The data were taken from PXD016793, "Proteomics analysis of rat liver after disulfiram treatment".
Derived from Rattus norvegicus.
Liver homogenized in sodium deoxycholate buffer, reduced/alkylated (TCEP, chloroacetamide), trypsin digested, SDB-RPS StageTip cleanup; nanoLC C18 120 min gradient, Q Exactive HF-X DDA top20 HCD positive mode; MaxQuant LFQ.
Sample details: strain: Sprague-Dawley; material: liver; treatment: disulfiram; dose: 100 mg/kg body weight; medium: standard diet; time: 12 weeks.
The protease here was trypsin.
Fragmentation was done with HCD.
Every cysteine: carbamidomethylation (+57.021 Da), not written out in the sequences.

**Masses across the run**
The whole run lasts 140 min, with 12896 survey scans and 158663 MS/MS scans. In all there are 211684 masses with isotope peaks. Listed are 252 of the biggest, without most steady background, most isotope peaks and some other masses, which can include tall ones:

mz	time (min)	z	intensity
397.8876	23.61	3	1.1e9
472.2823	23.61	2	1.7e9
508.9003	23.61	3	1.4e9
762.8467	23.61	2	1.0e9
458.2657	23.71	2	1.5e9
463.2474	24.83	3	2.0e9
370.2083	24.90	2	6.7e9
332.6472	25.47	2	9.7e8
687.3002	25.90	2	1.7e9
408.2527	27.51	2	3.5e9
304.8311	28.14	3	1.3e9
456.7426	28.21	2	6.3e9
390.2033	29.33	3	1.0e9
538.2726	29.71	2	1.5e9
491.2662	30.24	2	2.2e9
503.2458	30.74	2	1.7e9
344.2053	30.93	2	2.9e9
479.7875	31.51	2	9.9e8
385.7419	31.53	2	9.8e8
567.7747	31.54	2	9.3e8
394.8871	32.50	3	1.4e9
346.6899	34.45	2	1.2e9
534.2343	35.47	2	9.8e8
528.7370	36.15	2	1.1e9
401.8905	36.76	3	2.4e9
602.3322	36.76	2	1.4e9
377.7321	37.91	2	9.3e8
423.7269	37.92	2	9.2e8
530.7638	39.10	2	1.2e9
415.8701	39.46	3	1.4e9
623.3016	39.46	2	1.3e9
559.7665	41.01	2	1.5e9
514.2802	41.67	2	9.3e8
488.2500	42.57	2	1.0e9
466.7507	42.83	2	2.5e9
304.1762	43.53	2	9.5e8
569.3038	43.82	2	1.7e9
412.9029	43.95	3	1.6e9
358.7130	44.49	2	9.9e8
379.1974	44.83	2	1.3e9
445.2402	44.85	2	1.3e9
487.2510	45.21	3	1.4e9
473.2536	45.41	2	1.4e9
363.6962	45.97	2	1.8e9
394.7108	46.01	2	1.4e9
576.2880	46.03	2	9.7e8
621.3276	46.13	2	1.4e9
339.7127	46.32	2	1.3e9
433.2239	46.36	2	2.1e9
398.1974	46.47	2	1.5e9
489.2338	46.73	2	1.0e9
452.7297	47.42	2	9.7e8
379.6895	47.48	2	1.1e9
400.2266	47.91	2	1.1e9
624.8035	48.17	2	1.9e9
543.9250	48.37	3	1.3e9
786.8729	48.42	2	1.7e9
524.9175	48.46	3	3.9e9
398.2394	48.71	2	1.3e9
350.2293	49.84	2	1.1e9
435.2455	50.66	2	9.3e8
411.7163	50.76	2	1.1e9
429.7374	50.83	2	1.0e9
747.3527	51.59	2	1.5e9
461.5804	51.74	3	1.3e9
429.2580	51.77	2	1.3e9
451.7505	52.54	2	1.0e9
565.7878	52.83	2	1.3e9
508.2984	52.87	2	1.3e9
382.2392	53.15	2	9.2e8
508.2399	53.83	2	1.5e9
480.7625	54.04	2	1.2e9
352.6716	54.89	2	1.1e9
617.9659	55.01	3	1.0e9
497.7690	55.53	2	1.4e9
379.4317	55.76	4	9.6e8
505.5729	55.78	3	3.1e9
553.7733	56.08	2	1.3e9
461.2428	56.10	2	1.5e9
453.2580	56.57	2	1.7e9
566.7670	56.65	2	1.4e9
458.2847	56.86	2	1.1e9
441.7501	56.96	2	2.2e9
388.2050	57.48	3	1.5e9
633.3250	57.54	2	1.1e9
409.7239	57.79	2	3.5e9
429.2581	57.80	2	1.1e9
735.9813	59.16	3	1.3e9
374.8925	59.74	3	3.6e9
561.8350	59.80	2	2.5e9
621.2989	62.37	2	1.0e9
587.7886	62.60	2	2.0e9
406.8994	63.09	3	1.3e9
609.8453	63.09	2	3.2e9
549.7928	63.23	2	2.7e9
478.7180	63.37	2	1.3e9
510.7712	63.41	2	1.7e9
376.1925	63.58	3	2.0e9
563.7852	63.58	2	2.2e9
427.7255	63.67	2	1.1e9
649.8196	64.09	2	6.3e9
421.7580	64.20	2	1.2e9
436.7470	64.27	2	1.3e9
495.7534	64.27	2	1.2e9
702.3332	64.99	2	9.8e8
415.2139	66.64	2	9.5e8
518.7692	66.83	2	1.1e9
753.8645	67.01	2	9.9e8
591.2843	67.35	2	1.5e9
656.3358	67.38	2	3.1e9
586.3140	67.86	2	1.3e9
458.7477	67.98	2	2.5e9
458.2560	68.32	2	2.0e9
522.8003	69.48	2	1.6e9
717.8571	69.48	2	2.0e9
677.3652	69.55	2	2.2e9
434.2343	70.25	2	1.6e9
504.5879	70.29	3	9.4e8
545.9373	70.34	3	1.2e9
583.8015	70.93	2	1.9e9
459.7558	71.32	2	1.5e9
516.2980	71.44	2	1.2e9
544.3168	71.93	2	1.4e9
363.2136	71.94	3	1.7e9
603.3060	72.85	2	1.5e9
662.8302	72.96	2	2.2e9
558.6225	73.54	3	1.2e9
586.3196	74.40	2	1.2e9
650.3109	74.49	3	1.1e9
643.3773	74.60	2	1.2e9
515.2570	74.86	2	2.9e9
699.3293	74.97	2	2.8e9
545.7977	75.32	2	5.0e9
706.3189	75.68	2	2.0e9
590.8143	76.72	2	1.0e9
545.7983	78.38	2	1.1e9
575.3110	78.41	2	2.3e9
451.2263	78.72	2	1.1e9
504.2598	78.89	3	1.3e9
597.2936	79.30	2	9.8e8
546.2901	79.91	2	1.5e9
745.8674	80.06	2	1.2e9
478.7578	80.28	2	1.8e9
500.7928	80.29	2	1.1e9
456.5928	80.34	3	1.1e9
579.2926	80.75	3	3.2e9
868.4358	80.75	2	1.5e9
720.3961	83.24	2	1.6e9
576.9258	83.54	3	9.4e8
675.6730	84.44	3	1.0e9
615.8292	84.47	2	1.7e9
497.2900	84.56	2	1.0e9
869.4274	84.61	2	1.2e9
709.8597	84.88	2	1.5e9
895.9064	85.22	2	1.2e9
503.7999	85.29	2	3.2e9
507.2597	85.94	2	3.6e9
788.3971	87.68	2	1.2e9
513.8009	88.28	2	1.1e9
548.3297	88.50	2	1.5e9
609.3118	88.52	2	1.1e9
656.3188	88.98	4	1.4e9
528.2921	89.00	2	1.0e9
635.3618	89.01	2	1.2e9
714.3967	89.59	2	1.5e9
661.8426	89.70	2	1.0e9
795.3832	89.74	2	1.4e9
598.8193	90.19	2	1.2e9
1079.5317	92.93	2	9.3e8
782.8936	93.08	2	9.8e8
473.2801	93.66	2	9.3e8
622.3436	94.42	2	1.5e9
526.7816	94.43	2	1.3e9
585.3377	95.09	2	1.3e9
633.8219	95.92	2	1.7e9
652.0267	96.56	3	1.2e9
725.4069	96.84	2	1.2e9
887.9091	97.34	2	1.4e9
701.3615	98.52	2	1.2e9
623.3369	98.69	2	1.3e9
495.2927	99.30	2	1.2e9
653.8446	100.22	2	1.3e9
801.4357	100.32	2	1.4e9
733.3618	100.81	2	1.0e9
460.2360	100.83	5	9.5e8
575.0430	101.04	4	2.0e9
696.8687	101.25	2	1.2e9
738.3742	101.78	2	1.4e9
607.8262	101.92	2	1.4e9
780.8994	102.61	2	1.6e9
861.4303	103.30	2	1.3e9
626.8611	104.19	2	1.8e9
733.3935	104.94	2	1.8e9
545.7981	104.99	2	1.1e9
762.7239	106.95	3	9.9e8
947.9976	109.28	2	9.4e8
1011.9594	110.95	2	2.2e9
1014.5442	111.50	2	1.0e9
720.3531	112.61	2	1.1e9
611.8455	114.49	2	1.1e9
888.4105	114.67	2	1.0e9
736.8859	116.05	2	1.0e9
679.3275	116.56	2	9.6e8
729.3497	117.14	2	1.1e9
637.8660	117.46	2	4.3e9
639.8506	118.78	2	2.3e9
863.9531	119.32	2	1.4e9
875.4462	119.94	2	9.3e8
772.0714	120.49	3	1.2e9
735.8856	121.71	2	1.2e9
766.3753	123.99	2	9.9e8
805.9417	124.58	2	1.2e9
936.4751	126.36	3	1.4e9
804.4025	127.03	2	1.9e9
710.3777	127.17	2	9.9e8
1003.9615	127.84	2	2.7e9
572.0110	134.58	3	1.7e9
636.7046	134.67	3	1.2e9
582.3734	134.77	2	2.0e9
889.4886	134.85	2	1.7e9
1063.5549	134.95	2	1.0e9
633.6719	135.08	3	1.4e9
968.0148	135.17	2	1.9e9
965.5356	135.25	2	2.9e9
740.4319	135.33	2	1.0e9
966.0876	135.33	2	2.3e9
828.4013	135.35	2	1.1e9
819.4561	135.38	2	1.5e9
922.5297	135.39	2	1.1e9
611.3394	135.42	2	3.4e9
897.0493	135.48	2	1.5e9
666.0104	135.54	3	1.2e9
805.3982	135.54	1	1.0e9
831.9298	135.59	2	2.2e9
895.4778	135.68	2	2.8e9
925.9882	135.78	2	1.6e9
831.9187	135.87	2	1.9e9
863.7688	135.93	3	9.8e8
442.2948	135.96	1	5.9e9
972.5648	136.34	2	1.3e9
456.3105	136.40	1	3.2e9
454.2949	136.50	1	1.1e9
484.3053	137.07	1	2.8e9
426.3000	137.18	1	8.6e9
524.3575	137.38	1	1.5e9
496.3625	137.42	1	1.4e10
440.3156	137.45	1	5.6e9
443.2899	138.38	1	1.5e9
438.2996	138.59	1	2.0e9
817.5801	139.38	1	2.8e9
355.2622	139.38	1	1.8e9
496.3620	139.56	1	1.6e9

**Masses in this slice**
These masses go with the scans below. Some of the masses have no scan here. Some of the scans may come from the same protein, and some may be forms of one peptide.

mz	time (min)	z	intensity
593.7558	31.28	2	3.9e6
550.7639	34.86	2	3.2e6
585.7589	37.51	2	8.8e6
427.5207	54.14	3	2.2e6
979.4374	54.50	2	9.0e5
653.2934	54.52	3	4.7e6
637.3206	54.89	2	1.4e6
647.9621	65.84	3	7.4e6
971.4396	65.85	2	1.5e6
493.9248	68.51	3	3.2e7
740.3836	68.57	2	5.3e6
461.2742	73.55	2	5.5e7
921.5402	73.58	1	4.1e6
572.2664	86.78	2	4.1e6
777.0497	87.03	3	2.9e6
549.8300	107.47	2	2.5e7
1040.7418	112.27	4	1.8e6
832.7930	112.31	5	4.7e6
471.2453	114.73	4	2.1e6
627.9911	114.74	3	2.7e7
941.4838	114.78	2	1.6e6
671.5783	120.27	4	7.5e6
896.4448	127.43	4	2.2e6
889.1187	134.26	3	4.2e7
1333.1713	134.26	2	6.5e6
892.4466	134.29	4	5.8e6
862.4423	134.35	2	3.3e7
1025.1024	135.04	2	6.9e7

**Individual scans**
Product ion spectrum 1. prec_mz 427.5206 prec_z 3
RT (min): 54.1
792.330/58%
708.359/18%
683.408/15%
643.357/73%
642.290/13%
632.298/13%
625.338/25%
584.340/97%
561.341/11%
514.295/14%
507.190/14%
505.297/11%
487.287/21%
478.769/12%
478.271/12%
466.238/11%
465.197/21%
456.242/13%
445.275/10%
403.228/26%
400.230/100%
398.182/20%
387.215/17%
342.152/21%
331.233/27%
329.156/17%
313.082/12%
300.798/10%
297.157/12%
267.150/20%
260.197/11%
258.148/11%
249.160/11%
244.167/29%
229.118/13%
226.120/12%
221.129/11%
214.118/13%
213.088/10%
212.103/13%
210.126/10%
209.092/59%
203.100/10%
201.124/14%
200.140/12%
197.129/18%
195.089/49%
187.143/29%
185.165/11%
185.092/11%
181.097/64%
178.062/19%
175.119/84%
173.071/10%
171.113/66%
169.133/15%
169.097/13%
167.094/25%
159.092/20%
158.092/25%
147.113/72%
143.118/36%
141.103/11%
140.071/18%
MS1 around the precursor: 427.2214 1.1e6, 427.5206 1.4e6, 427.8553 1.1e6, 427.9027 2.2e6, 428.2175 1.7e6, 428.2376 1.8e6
Annotated peaks:
y_1-NH3 158.092
y_1 175.119
a_2 267.150
y_3 403.228
y_7(2+) 465.197
y_5 632.298
y_6 792.330
Putative IDs:
- FFGHCNDLDR 0.99
From: COX assembly mitochondrial protein (Cmc2, A0A8I6A307)

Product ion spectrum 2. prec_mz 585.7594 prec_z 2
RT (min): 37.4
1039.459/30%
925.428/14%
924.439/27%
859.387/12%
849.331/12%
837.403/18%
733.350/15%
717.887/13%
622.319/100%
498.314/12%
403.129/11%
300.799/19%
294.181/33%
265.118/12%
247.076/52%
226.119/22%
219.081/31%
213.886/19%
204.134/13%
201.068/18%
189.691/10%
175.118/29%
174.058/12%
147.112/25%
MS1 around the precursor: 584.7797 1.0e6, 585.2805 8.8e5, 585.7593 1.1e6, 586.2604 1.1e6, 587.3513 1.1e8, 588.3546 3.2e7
Annotated peaks:
y_1 147.112
a_2 219.081
int. QP 226.119
b_2 247.076
y_2 294.181
b_4-H2O 403.129
y_6 622.319
y_7-NH3 733.350
y_8 837.403
y_9 924.439
y_10 1039.459
Putative IDs:
- MDSSQPSGSFK 0.99
From: L-serine dehydratase/L-threonine deaminase (Sds, P09367)

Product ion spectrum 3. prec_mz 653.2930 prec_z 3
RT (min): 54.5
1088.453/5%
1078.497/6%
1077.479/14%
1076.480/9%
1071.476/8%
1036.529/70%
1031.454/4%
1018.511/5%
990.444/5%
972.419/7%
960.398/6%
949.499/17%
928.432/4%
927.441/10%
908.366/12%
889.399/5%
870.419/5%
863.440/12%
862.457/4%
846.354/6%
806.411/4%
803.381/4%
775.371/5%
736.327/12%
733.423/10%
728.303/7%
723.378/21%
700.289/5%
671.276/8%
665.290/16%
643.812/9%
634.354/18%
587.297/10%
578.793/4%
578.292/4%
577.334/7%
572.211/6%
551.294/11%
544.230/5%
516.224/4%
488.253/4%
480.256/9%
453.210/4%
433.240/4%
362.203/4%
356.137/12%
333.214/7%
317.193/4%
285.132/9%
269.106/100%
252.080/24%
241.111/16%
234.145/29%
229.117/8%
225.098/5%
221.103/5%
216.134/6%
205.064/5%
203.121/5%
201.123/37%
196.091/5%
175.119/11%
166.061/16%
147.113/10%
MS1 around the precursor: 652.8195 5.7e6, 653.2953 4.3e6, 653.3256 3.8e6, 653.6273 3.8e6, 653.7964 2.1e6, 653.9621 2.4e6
Annotated peaks:
y_1 175.119
b_2 285.132
y_3 317.193
y_4 480.256
b_10(2+) 516.224
b_4 544.230
y_5 551.294
b_6-H2O 700.289
y_7 723.378
y_8-CH4SO 806.411
b_8 846.354
y_9-CH4SO 863.440
y_8 870.419
y_9 927.441
b_9 960.398
b_10 1031.454
b_11 1088.453
Putative IDs:
- HFVCSSAGNAGM[Oxidation]ATAYAAR 0.99
From: a variant or close relative of L-serine dehydratase/L-threonine deaminase (Sds, P09367)
Further peaks fit a co-eluting peptide: MHSSEVGPFVSK (2+), giving y_1 147.113, y_2 234.145, b_2 269.106, y_3 333.214, b_3 356.137, b_5 572.211, y_5 577.334, y_6 634.354, b_6 671.276, b_7 728.303, y_7 733.423, y_9 949.499, b_9 972.419, y_10 1036.529

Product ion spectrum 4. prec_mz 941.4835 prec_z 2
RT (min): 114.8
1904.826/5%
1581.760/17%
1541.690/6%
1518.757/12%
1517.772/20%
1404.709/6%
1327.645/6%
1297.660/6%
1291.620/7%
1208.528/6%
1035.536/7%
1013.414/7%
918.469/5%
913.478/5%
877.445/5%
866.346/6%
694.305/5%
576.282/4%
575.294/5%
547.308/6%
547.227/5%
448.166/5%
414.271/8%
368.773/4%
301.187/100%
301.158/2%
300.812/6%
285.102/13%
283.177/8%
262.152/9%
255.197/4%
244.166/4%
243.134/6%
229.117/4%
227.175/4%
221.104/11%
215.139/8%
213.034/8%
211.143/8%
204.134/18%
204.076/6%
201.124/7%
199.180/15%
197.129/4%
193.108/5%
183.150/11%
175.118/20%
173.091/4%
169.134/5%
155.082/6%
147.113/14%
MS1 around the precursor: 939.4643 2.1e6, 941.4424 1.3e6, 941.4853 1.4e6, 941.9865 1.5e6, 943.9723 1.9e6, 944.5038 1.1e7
Annotated peaks:
y_1 147.113
int. PG 155.082
int. IP-CO 183.150
int. LI-CO 199.180
y_2 204.134
int. IP 211.143
b_2-CH4SO 221.104
int. LI 227.175
y_3-H2O 283.177
b_2 285.102
y_3 301.187
y_4 414.271
b_3 448.166
b_4 547.227
b_5 694.305
b_7 866.346
b_8 1013.414
b_13-CH4SO 1517.772
b_13 1581.760
Putative IDs:
- HM[Oxidation]YVFGDFKDVLIPGK 0.99
From: Endoplasmic reticulum resident protein 44 (Erp44, A6KJF6)

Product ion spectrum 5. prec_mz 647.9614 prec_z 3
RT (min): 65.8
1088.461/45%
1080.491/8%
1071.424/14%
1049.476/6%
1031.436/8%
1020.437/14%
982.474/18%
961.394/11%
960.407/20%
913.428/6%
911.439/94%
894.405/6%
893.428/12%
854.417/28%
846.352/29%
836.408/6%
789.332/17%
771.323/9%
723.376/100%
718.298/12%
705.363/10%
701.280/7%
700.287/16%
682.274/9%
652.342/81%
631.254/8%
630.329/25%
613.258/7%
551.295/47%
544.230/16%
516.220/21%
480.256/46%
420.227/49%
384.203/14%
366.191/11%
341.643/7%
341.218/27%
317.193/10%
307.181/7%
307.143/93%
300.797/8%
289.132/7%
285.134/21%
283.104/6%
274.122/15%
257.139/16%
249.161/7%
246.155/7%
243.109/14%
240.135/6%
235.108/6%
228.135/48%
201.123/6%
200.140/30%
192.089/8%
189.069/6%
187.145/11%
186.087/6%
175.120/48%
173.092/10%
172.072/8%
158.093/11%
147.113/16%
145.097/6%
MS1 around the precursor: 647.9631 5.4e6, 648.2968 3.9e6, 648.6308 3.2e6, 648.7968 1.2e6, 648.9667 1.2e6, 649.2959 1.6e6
Against scan 3, this peptide measures about 15.99 Da lighter. Shared peaks include scan 3's b_10, b_10(2+), b_11, y_1, y_3, y_4, y_5 and y_7. Moved by the same mass: that scan's y_8 to 854.417, y_9 to 911.439.
Annotated peaks:
int. AT-CO 145.097
y_1-NH3 158.093
int. GN 172.072
int. AT 173.092
y_1 175.120
int. NA 186.087
int. GM 189.069
int. AY 235.108
int. AGN 243.109
y_2 246.155
a_2 257.139
b_2 285.134
y_3 317.193
b_3-H2O 366.191
b_3 384.203
y_4 480.256
b_10(2+) 516.220
b_4 544.230
y_5 551.295
b_5-H2O 613.258
y_6 652.342
b_6-H2O 700.287
y_7-H2O 705.363
b_6 718.298
y_7 723.376
b_7-H2O 771.323
b_7 789.332
y_8-H2O 836.408
b_8 846.352
y_8 854.417
y_9-H2O 893.428
y_9-NH3 894.405
y_9 911.439
b_9 960.407
y_10 982.474
b_10 1031.436
b_11-NH3 1071.424
b_11 1088.461
Putative IDs:
- HFVCSSAGNAGMATAYAAR 0.99
From: a variant or close relative of L-serine dehydratase/L-threonine deaminase (Sds, P09367)

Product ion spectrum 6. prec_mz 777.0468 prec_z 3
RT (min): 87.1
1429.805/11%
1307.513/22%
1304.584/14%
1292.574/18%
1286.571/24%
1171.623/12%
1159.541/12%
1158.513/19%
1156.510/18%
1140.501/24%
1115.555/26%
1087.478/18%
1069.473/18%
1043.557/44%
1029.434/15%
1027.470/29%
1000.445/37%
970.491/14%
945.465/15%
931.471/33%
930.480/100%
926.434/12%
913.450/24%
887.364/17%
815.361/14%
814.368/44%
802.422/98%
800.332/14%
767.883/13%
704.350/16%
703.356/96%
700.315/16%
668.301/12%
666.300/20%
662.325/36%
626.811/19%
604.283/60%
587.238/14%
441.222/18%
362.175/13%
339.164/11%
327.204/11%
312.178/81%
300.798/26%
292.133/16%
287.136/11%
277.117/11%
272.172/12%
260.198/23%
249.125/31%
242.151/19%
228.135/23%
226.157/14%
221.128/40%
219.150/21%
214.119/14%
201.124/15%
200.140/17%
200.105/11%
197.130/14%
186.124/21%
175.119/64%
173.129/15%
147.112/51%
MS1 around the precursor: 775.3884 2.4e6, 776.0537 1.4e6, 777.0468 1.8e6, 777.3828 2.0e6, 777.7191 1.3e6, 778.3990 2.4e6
Annotated peaks:
int. SL-CO 173.129
y_1 175.119
int. AQ 200.105
int. QV-CO 200.140
int. SL 201.124
int. QV 228.135
int. QL 242.151
int. SAQ 287.136
b_2 292.133
y_2 312.178
int. QVV 327.204
y_3 441.222
y_4 604.283
y_5 703.356
b_6 800.332
y_6 802.422
b_7 887.364
y_7-NH3 913.450
y_7 930.480
b_8 1000.445
y_8 1043.557
b_9-H2O 1069.473
b_9 1087.478
b_10-H2O 1140.501
b_10 1158.513
y_9 1171.623
b_11 1286.571
Putative IDs:
- YQQHQDSLSAQLQVVYEHR 0.99
From: Golgi integral membrane protein 4 (Golim4, Q5BJK8)

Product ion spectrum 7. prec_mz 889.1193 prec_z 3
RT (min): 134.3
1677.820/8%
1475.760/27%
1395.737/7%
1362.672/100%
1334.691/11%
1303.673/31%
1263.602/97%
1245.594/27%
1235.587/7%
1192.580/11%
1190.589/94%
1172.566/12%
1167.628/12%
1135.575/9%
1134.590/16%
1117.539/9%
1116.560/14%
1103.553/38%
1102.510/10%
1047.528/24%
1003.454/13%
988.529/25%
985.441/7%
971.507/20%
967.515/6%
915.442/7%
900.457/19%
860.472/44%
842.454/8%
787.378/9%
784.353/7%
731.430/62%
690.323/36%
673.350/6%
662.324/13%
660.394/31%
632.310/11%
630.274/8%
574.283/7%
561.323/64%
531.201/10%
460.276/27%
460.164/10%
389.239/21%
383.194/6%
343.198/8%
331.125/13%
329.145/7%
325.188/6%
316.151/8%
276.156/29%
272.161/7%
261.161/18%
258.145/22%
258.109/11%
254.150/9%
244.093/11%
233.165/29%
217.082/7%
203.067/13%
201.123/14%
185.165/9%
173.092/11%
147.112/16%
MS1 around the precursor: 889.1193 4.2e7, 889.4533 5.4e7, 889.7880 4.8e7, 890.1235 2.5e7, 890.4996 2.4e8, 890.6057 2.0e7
Annotated peaks:
y_1 147.112
int. TA 173.092
int. IS 201.123
int. SD 203.067
int. SE 217.082
a_2 233.165
int. DQ 244.093
int. QE 258.109
y_2-H2O 258.145
b_2 261.161
y_5-H2O(2+) 272.161
y_2 276.156
int. SEV 316.151
int. QEA 329.145
int. SDQ 331.125
int. AVTA 343.198
y_3 389.239
int. SDQE 460.164
y_4 460.276
y_5 561.323
int. PIFSE 574.283
b_10(2+) 632.310
y_6 660.394
a_5 662.324
int. PIFSEV 673.350
b_5 690.323
y_7 731.430
b_6 787.378
y_8-H2O 842.454
y_8 860.472
b_7 900.457
y_9-NH3 971.507
y_9 988.529
b_8 1047.528
y_10 1103.553
b_9-H2O 1116.560
y_11 1190.589
b_10-H2O 1245.594
b_10 1263.602
y_12 1303.673
b_11 1362.672
b_12 1475.760
b_14 1677.820
Putative IDs:
- LFYEHPIFSEVISDQEAVTAIEK 0.99
From: L-serine dehydratase/L-threonine deaminase (Sds, P09367)

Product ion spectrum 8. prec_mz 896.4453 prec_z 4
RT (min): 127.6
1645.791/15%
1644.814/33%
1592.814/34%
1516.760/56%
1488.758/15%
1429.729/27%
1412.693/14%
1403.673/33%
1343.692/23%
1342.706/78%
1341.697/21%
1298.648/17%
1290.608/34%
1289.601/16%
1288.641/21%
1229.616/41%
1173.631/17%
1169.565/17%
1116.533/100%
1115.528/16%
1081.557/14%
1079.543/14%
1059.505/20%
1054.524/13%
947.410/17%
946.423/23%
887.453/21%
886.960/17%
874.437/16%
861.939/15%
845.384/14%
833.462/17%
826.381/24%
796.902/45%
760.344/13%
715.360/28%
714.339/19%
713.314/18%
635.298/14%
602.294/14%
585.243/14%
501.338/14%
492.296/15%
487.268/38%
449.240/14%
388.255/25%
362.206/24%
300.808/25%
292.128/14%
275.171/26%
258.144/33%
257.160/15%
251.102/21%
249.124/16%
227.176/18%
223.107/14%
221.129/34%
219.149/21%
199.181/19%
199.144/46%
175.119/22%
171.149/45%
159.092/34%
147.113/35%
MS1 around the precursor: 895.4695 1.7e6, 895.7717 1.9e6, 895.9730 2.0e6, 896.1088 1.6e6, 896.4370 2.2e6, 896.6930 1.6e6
Annotated peaks:
y_1 175.119
y_4 492.296
b_6 760.344
y_7 833.462
y_14(2+) 861.939
b_18(2+) 1059.505
b_19-NH3(2+) 1115.528
y_10 1173.631
y_22-NH3(2+) 1298.648
y_24-NH3(2+) 1403.673
Putative IDs:
- FSQM[Oxidation]LHPIFEEASDVIKEEYPDKNQVVFAR 0.60
From: Endoplasmic reticulum resident protein 44 (Erp44, A6KJF6), if the peptide is right

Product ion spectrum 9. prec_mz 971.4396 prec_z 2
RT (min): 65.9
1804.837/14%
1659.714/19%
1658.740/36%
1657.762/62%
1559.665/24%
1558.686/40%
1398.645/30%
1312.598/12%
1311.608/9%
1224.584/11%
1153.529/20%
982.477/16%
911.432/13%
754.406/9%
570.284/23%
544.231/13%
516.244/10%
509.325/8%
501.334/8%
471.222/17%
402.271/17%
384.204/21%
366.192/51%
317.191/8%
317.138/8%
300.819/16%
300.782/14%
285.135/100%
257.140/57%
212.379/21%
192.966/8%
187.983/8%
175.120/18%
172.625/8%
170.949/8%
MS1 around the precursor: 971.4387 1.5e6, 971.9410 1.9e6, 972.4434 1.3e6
The same neutral mass as scan 5, in a different charge state and at about the same time. Recurring here: that scan's b_2, b_3, b_4, y_1, y_3, y_9 and y_10.
Annotated peaks:
y_1 175.120
a_2 257.140
b_2 285.135
y_3 317.191
b_3-H2O 366.192
b_3 384.204
b_4 544.231
y_9 911.432
y_10 982.477
y_12 1153.529
y_13 1224.584
y_14 1311.608
y_15 1398.645
y_16 1558.686
y_17 1657.762
y_18 1804.837
Putative IDs:
- HFVCSSAGNAGMATAYAAR 0.99
From: a variant or close relative of L-serine dehydratase/L-threonine deaminase (Sds, P09367)

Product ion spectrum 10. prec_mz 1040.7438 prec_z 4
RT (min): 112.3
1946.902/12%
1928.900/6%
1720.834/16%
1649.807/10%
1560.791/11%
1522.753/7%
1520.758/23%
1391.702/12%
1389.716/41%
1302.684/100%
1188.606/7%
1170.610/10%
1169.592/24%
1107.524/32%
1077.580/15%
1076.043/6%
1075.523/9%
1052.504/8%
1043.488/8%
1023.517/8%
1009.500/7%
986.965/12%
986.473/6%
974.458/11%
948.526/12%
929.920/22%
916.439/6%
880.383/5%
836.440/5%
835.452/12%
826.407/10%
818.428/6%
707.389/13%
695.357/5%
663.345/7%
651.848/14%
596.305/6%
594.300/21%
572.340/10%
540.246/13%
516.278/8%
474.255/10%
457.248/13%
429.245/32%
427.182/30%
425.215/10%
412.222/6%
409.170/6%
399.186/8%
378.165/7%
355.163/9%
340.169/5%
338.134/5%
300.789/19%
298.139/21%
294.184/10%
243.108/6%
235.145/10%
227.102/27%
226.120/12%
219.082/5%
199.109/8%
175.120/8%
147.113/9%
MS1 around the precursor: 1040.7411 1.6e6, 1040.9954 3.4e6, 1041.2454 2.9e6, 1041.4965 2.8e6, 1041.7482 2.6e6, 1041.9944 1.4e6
Annotated peaks:
y_1 147.113
int. PE-CO 199.109
int. MS 219.082
int. QP 226.120
int. PE 227.102
int. NQ 243.108
y_2 294.184
int. PEA 298.139
int. QPE 355.163
b_4 425.215
int. PEAE 427.182
y_3 457.248
b_5 540.246
y_4 594.300
int. PQELQ 596.305
y_10(2+) 651.848
y_11(2+) 695.357
y_5 707.389
y_6-NH3 818.428
y_6 835.452
b_15(2+) 880.383
y_15-H2O(2+) 916.439
b_16(2+) 929.920
y_7 948.526
b_17(2+) 986.473
b_18(2+) 1043.488
y_8 1077.580
b_19(2+) 1107.524
y_9-NH3 1188.606
y_10 1302.684
y_11 1389.716
y_12 1520.758
y_13 1649.807
y_14 1720.834
y_16-H2O 1928.900
y_16 1946.902
Putative IDs:
- STVHDQEHIM[Oxidation]EHLEGVINQPEAEMSPQELQLHYFK 0.99
From: Multiple coagulation factor deficiency protein 2 homolog (Mcfd2, Q8K5B3)

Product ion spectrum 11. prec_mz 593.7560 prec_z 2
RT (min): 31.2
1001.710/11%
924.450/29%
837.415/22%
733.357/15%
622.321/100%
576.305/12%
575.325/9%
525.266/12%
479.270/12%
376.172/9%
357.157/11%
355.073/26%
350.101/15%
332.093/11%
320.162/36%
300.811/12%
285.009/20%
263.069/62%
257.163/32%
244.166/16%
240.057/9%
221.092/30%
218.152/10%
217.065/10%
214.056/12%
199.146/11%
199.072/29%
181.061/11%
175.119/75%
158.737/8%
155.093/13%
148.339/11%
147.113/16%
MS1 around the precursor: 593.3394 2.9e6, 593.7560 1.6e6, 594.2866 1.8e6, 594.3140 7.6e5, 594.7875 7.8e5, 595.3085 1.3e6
Compared with scan 2, this peptide measures about 15.99 Da heavier. Shared peaks include scan 2's y_1, y_6, y_8 and y_9. Shifted by that mass: that scan's b_2 to 263.069.
Annotated peaks:
y_1 147.113
b_2-CH4SO 199.072
b_2 263.069
b_3-H2O 332.093
b_3 350.101
y_5 525.266
y_6 622.321
y_7-NH3 733.357
y_8 837.415
y_9 924.450
Putative IDs:
- M[Oxidation]DSSQPSGSFK 0.99
From: L-serine dehydratase/L-threonine deaminase (Sds, P09367)

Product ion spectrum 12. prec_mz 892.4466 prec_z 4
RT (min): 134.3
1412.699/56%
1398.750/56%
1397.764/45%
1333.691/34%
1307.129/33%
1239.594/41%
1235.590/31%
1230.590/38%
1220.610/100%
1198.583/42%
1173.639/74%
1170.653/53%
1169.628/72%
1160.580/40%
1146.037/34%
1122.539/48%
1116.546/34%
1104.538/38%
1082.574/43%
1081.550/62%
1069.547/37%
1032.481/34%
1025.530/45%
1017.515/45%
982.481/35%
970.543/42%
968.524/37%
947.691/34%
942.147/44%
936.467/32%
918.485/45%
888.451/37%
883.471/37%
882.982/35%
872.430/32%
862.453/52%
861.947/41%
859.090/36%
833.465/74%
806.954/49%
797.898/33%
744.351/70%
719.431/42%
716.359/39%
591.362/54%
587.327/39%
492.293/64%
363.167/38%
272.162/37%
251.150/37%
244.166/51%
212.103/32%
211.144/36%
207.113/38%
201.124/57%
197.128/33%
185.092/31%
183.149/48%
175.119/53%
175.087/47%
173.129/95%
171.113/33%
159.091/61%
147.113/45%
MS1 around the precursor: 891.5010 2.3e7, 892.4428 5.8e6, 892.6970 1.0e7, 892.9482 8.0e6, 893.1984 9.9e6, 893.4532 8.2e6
Annotated peaks:
y_1 175.119
a_2 207.113
b_3 363.167
y_4 492.293
y_10(2+) 587.327
y_5 591.362
a_6 716.359
b_6 744.351
y_13(2+) 797.898
y_7 833.465
y_14(2+) 861.947
y_14(2+) M+1 862.453
y_15(2+) 918.485
y_17(2+) 1025.530
y_20-NH3(2+) 1160.580
y_10 1173.639
b_10 1230.590
Putative IDs:
- FSQMLHPIFEEASDVIKEEYPDKNQVVFAR 0.90
From: Endoplasmic reticulum resident protein 44 (Erp44, A6KJF6)

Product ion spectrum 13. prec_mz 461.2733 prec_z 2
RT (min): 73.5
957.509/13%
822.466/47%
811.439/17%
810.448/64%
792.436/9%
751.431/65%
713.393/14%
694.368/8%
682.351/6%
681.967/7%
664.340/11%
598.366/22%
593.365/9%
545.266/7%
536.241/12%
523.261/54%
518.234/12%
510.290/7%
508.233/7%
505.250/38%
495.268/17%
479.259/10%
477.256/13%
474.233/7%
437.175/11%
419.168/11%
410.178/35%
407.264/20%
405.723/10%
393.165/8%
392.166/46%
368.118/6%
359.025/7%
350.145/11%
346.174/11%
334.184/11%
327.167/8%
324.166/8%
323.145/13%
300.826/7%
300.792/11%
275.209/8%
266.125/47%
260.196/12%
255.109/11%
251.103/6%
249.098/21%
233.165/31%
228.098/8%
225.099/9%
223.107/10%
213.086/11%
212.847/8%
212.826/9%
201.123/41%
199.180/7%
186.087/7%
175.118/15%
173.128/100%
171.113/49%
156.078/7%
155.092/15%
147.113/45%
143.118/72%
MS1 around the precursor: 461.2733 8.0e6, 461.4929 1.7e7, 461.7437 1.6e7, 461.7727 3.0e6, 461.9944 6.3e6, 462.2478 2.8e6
Annotated peaks:
a_2 143.118
y_1 147.113
b_2 171.113
y_2 260.196
y_3 407.264
y_5 593.365
y_7 751.431
y_8 822.466
Putative IDs:
- VAGTSVFLK 0.99
From: L-serine dehydratase/L-threonine deaminase (Sds, P09367)
Further peaks fit a co-eluting peptide: HQGSLYSLFPDHSVKK (4+), giving b_2 266.125, y_2 275.209, b_3 323.145, b_4 410.178, b_5 523.261, y_5 598.366, y_6 713.393, y_7 810.448, y_8 957.509

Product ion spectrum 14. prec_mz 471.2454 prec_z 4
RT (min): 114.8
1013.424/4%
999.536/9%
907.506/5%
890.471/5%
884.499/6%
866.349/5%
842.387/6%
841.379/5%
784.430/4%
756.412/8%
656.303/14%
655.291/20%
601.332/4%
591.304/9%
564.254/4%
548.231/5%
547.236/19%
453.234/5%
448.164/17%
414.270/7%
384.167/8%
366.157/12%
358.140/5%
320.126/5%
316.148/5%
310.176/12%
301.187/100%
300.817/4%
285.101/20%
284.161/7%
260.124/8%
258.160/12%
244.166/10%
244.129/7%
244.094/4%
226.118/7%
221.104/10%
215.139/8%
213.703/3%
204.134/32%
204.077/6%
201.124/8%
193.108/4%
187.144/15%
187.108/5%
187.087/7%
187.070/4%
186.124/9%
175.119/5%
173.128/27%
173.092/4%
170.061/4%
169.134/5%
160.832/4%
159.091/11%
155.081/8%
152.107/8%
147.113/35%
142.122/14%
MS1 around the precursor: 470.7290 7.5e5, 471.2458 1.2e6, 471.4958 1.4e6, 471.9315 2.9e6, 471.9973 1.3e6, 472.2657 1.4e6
Same neutral mass as scan 4, at another charge and at about the same time. The peaks in common include scan 4's b_3, b_4, b_7, b_8, y_1, y_2, y_3 and y_4.
Annotated peaks:
y_1 147.113
int. PG 155.081
y_2-H2O 186.124
y_2-NH3 187.108
y_2 204.134
b_2-CH4SO 221.104
int. KD 244.129
y_3-NH3 284.161
b_2 285.101
y_3 301.187
int. FGD 320.126
b_3-CH4SO 384.167
y_4 414.270
b_3 448.164
b_4 547.236
b_7 866.349
b_8 1013.424
Putative IDs:
- HM[Oxidation]YVFGDFKDVLIPGK 0.99
From: Endoplasmic reticulum resident protein 44 (Erp44, A6KJF6)

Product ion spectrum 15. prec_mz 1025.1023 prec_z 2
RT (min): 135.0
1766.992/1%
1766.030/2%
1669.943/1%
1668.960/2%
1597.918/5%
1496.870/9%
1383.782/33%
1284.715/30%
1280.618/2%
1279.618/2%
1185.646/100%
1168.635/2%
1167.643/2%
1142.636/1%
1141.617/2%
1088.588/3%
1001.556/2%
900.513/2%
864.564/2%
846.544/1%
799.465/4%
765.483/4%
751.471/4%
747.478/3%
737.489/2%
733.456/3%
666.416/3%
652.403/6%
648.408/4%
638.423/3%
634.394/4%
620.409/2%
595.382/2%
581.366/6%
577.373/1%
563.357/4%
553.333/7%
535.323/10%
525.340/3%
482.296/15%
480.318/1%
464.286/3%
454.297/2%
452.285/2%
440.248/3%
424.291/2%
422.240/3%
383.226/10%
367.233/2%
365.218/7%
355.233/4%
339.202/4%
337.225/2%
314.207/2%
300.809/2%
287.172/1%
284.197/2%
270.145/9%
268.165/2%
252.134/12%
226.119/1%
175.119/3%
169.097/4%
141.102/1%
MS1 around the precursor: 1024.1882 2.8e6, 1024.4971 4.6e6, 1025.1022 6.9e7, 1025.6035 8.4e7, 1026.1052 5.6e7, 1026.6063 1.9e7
Annotated peaks:
int. PA-CO 141.102
int. PA 169.097
y_1 175.119
int. PAT-H2O 252.134
int. GLP 268.165
int. PAT 270.145
b_3 284.197
int. TIV 314.207
int. GLPA 339.202
int. LPAT 383.226
a_5 424.291
b_5 452.285
int. PATIV 482.296
a_6 525.340
b_6-H2O 535.323
b_6 553.333
int. PATIVV 581.366
a_7 638.423
b_7-H2O 648.408
b_7 666.416
a_8 737.489
b_8-H2O 747.478
b_8 765.483
y_7 799.465
b_9-H2O 846.544
b_9 864.564
y_8 900.513
y_9 1001.556
y_10 1088.588
y_11-H2O 1167.643
y_11 1185.646
y_12 1284.715
y_13 1383.782
y_14 1496.870
y_15 1597.918
y_16 1668.960
Putative IDs:
- LGLPATIVVPSTTPALTIER 0.99
From: L-serine dehydratase/L-threonine deaminase (Sds, P09367)

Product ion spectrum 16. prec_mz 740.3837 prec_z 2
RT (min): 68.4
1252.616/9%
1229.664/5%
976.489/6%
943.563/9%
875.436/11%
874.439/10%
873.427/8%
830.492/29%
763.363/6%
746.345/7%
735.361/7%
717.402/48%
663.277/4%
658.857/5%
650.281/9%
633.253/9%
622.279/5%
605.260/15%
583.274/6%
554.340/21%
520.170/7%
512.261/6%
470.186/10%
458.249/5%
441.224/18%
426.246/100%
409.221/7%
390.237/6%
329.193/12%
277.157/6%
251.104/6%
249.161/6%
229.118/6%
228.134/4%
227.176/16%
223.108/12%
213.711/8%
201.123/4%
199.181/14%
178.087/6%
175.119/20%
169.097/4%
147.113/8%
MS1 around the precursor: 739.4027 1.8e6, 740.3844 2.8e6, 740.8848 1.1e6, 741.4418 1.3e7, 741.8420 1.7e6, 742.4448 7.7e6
Annotated peaks:
y_1 175.119
int. LI-CO 199.181
a_2 223.108
int. LI 227.176
int. NL 228.134
int. IY-CO 249.161
b_2 251.104
int. IY 277.157
y_3 329.193
int. LIY 390.237
y_4-NH3 409.221
y_4 426.246
b_5-NH3 520.170
y_5 554.340
a_6 622.279
b_6-NH3 633.253
b_6 650.281
y_12(2+) 658.857
y_6 717.402
b_7-NH3 746.345
b_7 763.363
y_7 830.492
y_8 943.563
y_11 1229.664
Putative IDs:
- YSGDNLIYKPPGR 0.99
From: Endoplasmic reticulum resident protein 44 (Erp44, A6KJF6)

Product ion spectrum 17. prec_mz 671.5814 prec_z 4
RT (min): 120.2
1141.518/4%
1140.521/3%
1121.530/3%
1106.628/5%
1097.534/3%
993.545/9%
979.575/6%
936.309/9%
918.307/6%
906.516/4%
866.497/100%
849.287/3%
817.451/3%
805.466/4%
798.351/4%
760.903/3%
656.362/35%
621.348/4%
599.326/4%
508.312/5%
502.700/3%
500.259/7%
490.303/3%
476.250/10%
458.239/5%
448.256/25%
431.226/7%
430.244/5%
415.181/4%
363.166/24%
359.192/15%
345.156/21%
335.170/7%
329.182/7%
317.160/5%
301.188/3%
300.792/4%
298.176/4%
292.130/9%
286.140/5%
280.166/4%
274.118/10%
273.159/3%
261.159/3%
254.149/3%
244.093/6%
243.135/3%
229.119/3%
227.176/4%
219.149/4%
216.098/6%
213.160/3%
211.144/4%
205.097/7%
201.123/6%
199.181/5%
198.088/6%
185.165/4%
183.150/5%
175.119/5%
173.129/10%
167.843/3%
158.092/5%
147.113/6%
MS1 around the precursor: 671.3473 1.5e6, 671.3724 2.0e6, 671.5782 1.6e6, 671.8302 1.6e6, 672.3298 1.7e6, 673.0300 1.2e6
Annotated peaks:
y_1 147.113
y_5 621.348
y_14(2+) 760.903
y_7 805.466
y_15(2+) 817.451
b_7 849.287
y_8 906.516
b_8-H2O 918.307
b_8 936.309
y_9 993.545
y_10 1106.628
b_21-H2O(2+) 1141.518
Putative IDs:
- M[Oxidation]HDYDGNSLLDGLELSTAITHVHK isolated at M+1 0.90
From: Multiple coagulation factor deficiency protein 2 homolog (Mcfd2, Q8K5B3)

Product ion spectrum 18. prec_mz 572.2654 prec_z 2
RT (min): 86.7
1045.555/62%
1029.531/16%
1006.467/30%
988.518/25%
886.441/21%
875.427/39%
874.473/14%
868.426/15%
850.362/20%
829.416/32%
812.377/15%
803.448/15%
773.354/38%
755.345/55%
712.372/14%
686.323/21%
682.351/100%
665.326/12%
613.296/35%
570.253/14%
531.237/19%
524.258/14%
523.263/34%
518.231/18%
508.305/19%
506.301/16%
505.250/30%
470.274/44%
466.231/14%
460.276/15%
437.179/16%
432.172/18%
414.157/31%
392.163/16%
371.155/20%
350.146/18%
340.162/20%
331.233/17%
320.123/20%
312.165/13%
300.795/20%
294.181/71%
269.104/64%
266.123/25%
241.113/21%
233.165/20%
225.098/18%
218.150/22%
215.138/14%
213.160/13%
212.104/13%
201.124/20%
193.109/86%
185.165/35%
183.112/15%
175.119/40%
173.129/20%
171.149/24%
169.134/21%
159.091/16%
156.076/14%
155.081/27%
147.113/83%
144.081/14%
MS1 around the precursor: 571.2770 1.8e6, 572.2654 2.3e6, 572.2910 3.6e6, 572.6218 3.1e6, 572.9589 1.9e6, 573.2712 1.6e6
Annotated peaks:
y_1 147.113
a_2 241.113
b_4(2+) 266.123
b_2 269.104
y_2 294.181
int. FGD 320.123
b_3-H2O 414.157
b_3 432.172
y_4 466.231
b_4 531.237
y_5 613.296
y_6 712.372
b_7 850.362
y_7 875.427
y_8 1006.467
Putative IDs:
- HMYVFGDFK 0.90
From: Endoplasmic reticulum resident protein 44 (Erp44, A6KJF6)
Further peaks fit a co-eluting peptide: HQGSLYSLFPDHSVK (3+), giving y_4 470.274, b_5 523.263, y_6 682.351, b_6 686.323, b_7 773.354, y_7 829.416, b_8 886.441, y_9 1029.531

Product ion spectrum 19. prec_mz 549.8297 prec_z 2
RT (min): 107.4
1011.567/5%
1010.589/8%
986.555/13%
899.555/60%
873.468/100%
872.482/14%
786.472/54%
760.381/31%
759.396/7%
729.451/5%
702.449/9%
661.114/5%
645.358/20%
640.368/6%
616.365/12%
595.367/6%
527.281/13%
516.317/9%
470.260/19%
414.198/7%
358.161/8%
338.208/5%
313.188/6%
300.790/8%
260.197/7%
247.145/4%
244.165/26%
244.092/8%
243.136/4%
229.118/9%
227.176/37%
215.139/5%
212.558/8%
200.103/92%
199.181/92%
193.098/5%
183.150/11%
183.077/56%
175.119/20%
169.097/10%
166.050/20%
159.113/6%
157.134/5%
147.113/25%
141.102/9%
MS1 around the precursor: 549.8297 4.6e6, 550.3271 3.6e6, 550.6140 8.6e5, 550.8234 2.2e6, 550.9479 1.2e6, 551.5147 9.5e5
Annotated peaks:
y_1 147.113
b_2-NH3 183.077
b_2 200.103
y_2 260.197
b_3 313.188
int. GLNE 414.198
int. LNEL 470.260
y_5 616.365
y_6 729.451
y_7 786.472
y_8 899.555
y_9-NH3 1010.589
Putative IDs:
- AQLGLNELLK 0.99
From: L-serine dehydratase/L-threonine deaminase (Sds, P09367)

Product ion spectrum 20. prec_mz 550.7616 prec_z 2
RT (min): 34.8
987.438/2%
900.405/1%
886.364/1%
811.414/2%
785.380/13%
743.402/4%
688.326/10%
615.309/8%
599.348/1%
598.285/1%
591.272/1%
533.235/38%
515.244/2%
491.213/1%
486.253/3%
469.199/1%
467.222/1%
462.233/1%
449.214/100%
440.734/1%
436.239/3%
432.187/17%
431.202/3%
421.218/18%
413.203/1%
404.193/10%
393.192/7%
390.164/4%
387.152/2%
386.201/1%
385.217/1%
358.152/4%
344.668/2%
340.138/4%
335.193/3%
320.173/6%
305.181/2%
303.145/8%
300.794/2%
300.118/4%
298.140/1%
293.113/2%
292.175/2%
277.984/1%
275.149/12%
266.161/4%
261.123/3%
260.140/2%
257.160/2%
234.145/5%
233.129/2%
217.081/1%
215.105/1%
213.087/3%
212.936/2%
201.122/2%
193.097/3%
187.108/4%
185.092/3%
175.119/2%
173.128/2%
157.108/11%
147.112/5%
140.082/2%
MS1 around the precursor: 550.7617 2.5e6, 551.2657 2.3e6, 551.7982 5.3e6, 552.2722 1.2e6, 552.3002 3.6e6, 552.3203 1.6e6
Annotated peaks:
y_1-H2O 157.108
a_2 173.128
y_1 175.119
b_2 201.122
b_3-H2O 298.140
y_6(2+) 344.668
y_7(2+) 393.192
b_4 413.203
y_4 462.233
y_5 591.272
y_6 688.326
y_7 785.380
y_8 900.405
y_9 987.438
Putative IDs:
- LSDPPEETGR 0.90
From: COX assembly mitochondrial protein (Cmc2, A0A8I6A307)

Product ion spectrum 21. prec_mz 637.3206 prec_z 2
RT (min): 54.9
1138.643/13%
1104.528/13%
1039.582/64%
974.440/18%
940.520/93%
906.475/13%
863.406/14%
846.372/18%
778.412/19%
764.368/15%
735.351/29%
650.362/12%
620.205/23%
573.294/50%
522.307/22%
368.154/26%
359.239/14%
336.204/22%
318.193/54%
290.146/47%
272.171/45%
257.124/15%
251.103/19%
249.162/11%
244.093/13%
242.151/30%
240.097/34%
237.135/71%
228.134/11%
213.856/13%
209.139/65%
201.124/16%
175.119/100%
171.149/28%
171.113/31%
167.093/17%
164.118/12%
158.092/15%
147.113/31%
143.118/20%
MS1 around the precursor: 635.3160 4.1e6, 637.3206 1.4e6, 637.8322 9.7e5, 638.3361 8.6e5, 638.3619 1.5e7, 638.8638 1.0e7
Annotated peaks:
y_1-NH3 158.092
y_1 175.119
b_2 240.097
y_3 359.239
b_3 368.154
y_4 522.307
y_9-NH3(2+) 573.294
y_5 650.362
y_6 778.412
y_7 906.475
Putative IDs:
- [Gln->pyro-Glu]-QQQQQQYLAR 0.99
From: Golgi integral membrane protein 4 (Golim4, Q5BJK8)

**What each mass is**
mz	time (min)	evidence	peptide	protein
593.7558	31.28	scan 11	M[Oxidation]DSSQPSGSFK	Sds
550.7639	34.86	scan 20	LSDPPEETGR	Cmc2
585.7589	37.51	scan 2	MDSSQPSGSFK	Sds
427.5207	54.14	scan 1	FFGHCNDLDR	Cmc2
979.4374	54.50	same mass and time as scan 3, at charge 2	HFVCSSAGNAGM[Oxidation]ATAYAAR	a variant or close relative of Sds
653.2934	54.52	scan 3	HFVCSSAGNAGM[Oxidation]ATAYAAR	a variant or close relative of Sds
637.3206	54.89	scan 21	[Gln->pyro-Glu]-QQQQQQYLAR	Golim4
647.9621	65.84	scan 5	HFVCSSAGNAGMATAYAAR	a variant or close relative of Sds
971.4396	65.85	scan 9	HFVCSSAGNAGMATAYAAR	a variant or close relative of Sds
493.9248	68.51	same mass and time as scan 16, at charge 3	YSGDNLIYKPPGR	Erp44
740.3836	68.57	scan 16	YSGDNLIYKPPGR	Erp44
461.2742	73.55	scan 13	VAGTSVFLK	Sds
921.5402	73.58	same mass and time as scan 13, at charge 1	VAGTSVFLK	Sds
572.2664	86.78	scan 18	HMYVFGDFK	Erp44
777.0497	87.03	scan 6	YQQHQDSLSAQLQVVYEHR	Golim4
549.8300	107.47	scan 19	AQLGLNELLK	Sds
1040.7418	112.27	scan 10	STVHDQEHIM[Oxidation]EHLEGVINQPEAEMSPQELQLHYFK	Mcfd2
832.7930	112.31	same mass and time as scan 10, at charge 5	STVHDQEHIM[Oxidation]EHLEGVINQPEAEMSPQELQLHYFK	Mcfd2
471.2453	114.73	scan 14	HM[Oxidation]YVFGDFKDVLIPGK	Erp44
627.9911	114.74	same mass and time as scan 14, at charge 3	HM[Oxidation]YVFGDFKDVLIPGK	Erp44
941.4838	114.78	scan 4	HM[Oxidation]YVFGDFKDVLIPGK	Erp44
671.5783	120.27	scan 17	M[Oxidation]HDYDGNSLLDGLELSTAITHVHK isolated at M+1	Mcfd2
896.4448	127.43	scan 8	FSQM[Oxidation]LHPIFEEASDVIKEEYPDKNQVVFAR (uncertain)	Erp44, if the peptide is right
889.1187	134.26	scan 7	LFYEHPIFSEVISDQEAVTAIEK	Sds
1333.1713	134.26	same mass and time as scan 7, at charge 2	LFYEHPIFSEVISDQEAVTAIEK	Sds
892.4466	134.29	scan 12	FSQMLHPIFEEASDVIKEEYPDKNQVVFAR	Erp44
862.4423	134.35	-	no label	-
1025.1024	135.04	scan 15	LGLPATIVVPSTTPALTIER	Sds

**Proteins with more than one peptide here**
- Scans 1 and 20: 2 peptides of COX assembly mitochondrial protein (Cmc2, A0A8I6A307). These scans cover residues 141-150 and 178-187 of its 187 residues.
- Scans 2, 3, 5, 7, 9, 11, 13, 15 and 19: 6 peptides of L-serine dehydratase/L-threonine deaminase (Sds, P09367) or of its close relatives.
- Scans 4, 12, 14, 16 and 18: 4 peptides of Endoplasmic reticulum resident protein 44 (Erp44, A6KJF6). These scans cover residues 60-89, 204-216 and 328-343 of its 406 residues. Scan 8 may belong here too.
- Scans 6 and 21: 2 peptides of Golgi integral membrane protein 4 (Golim4, Q5BJK8). These scans cover residues 50-68 and 409-418 of its 653 residues.
- Scans 10 and 17: 2 peptides of Multiple coagulation factor deficiency protein 2 homolog (Mcfd2, Q8K5B3). These scans cover residues 43-101 of its 145 residues.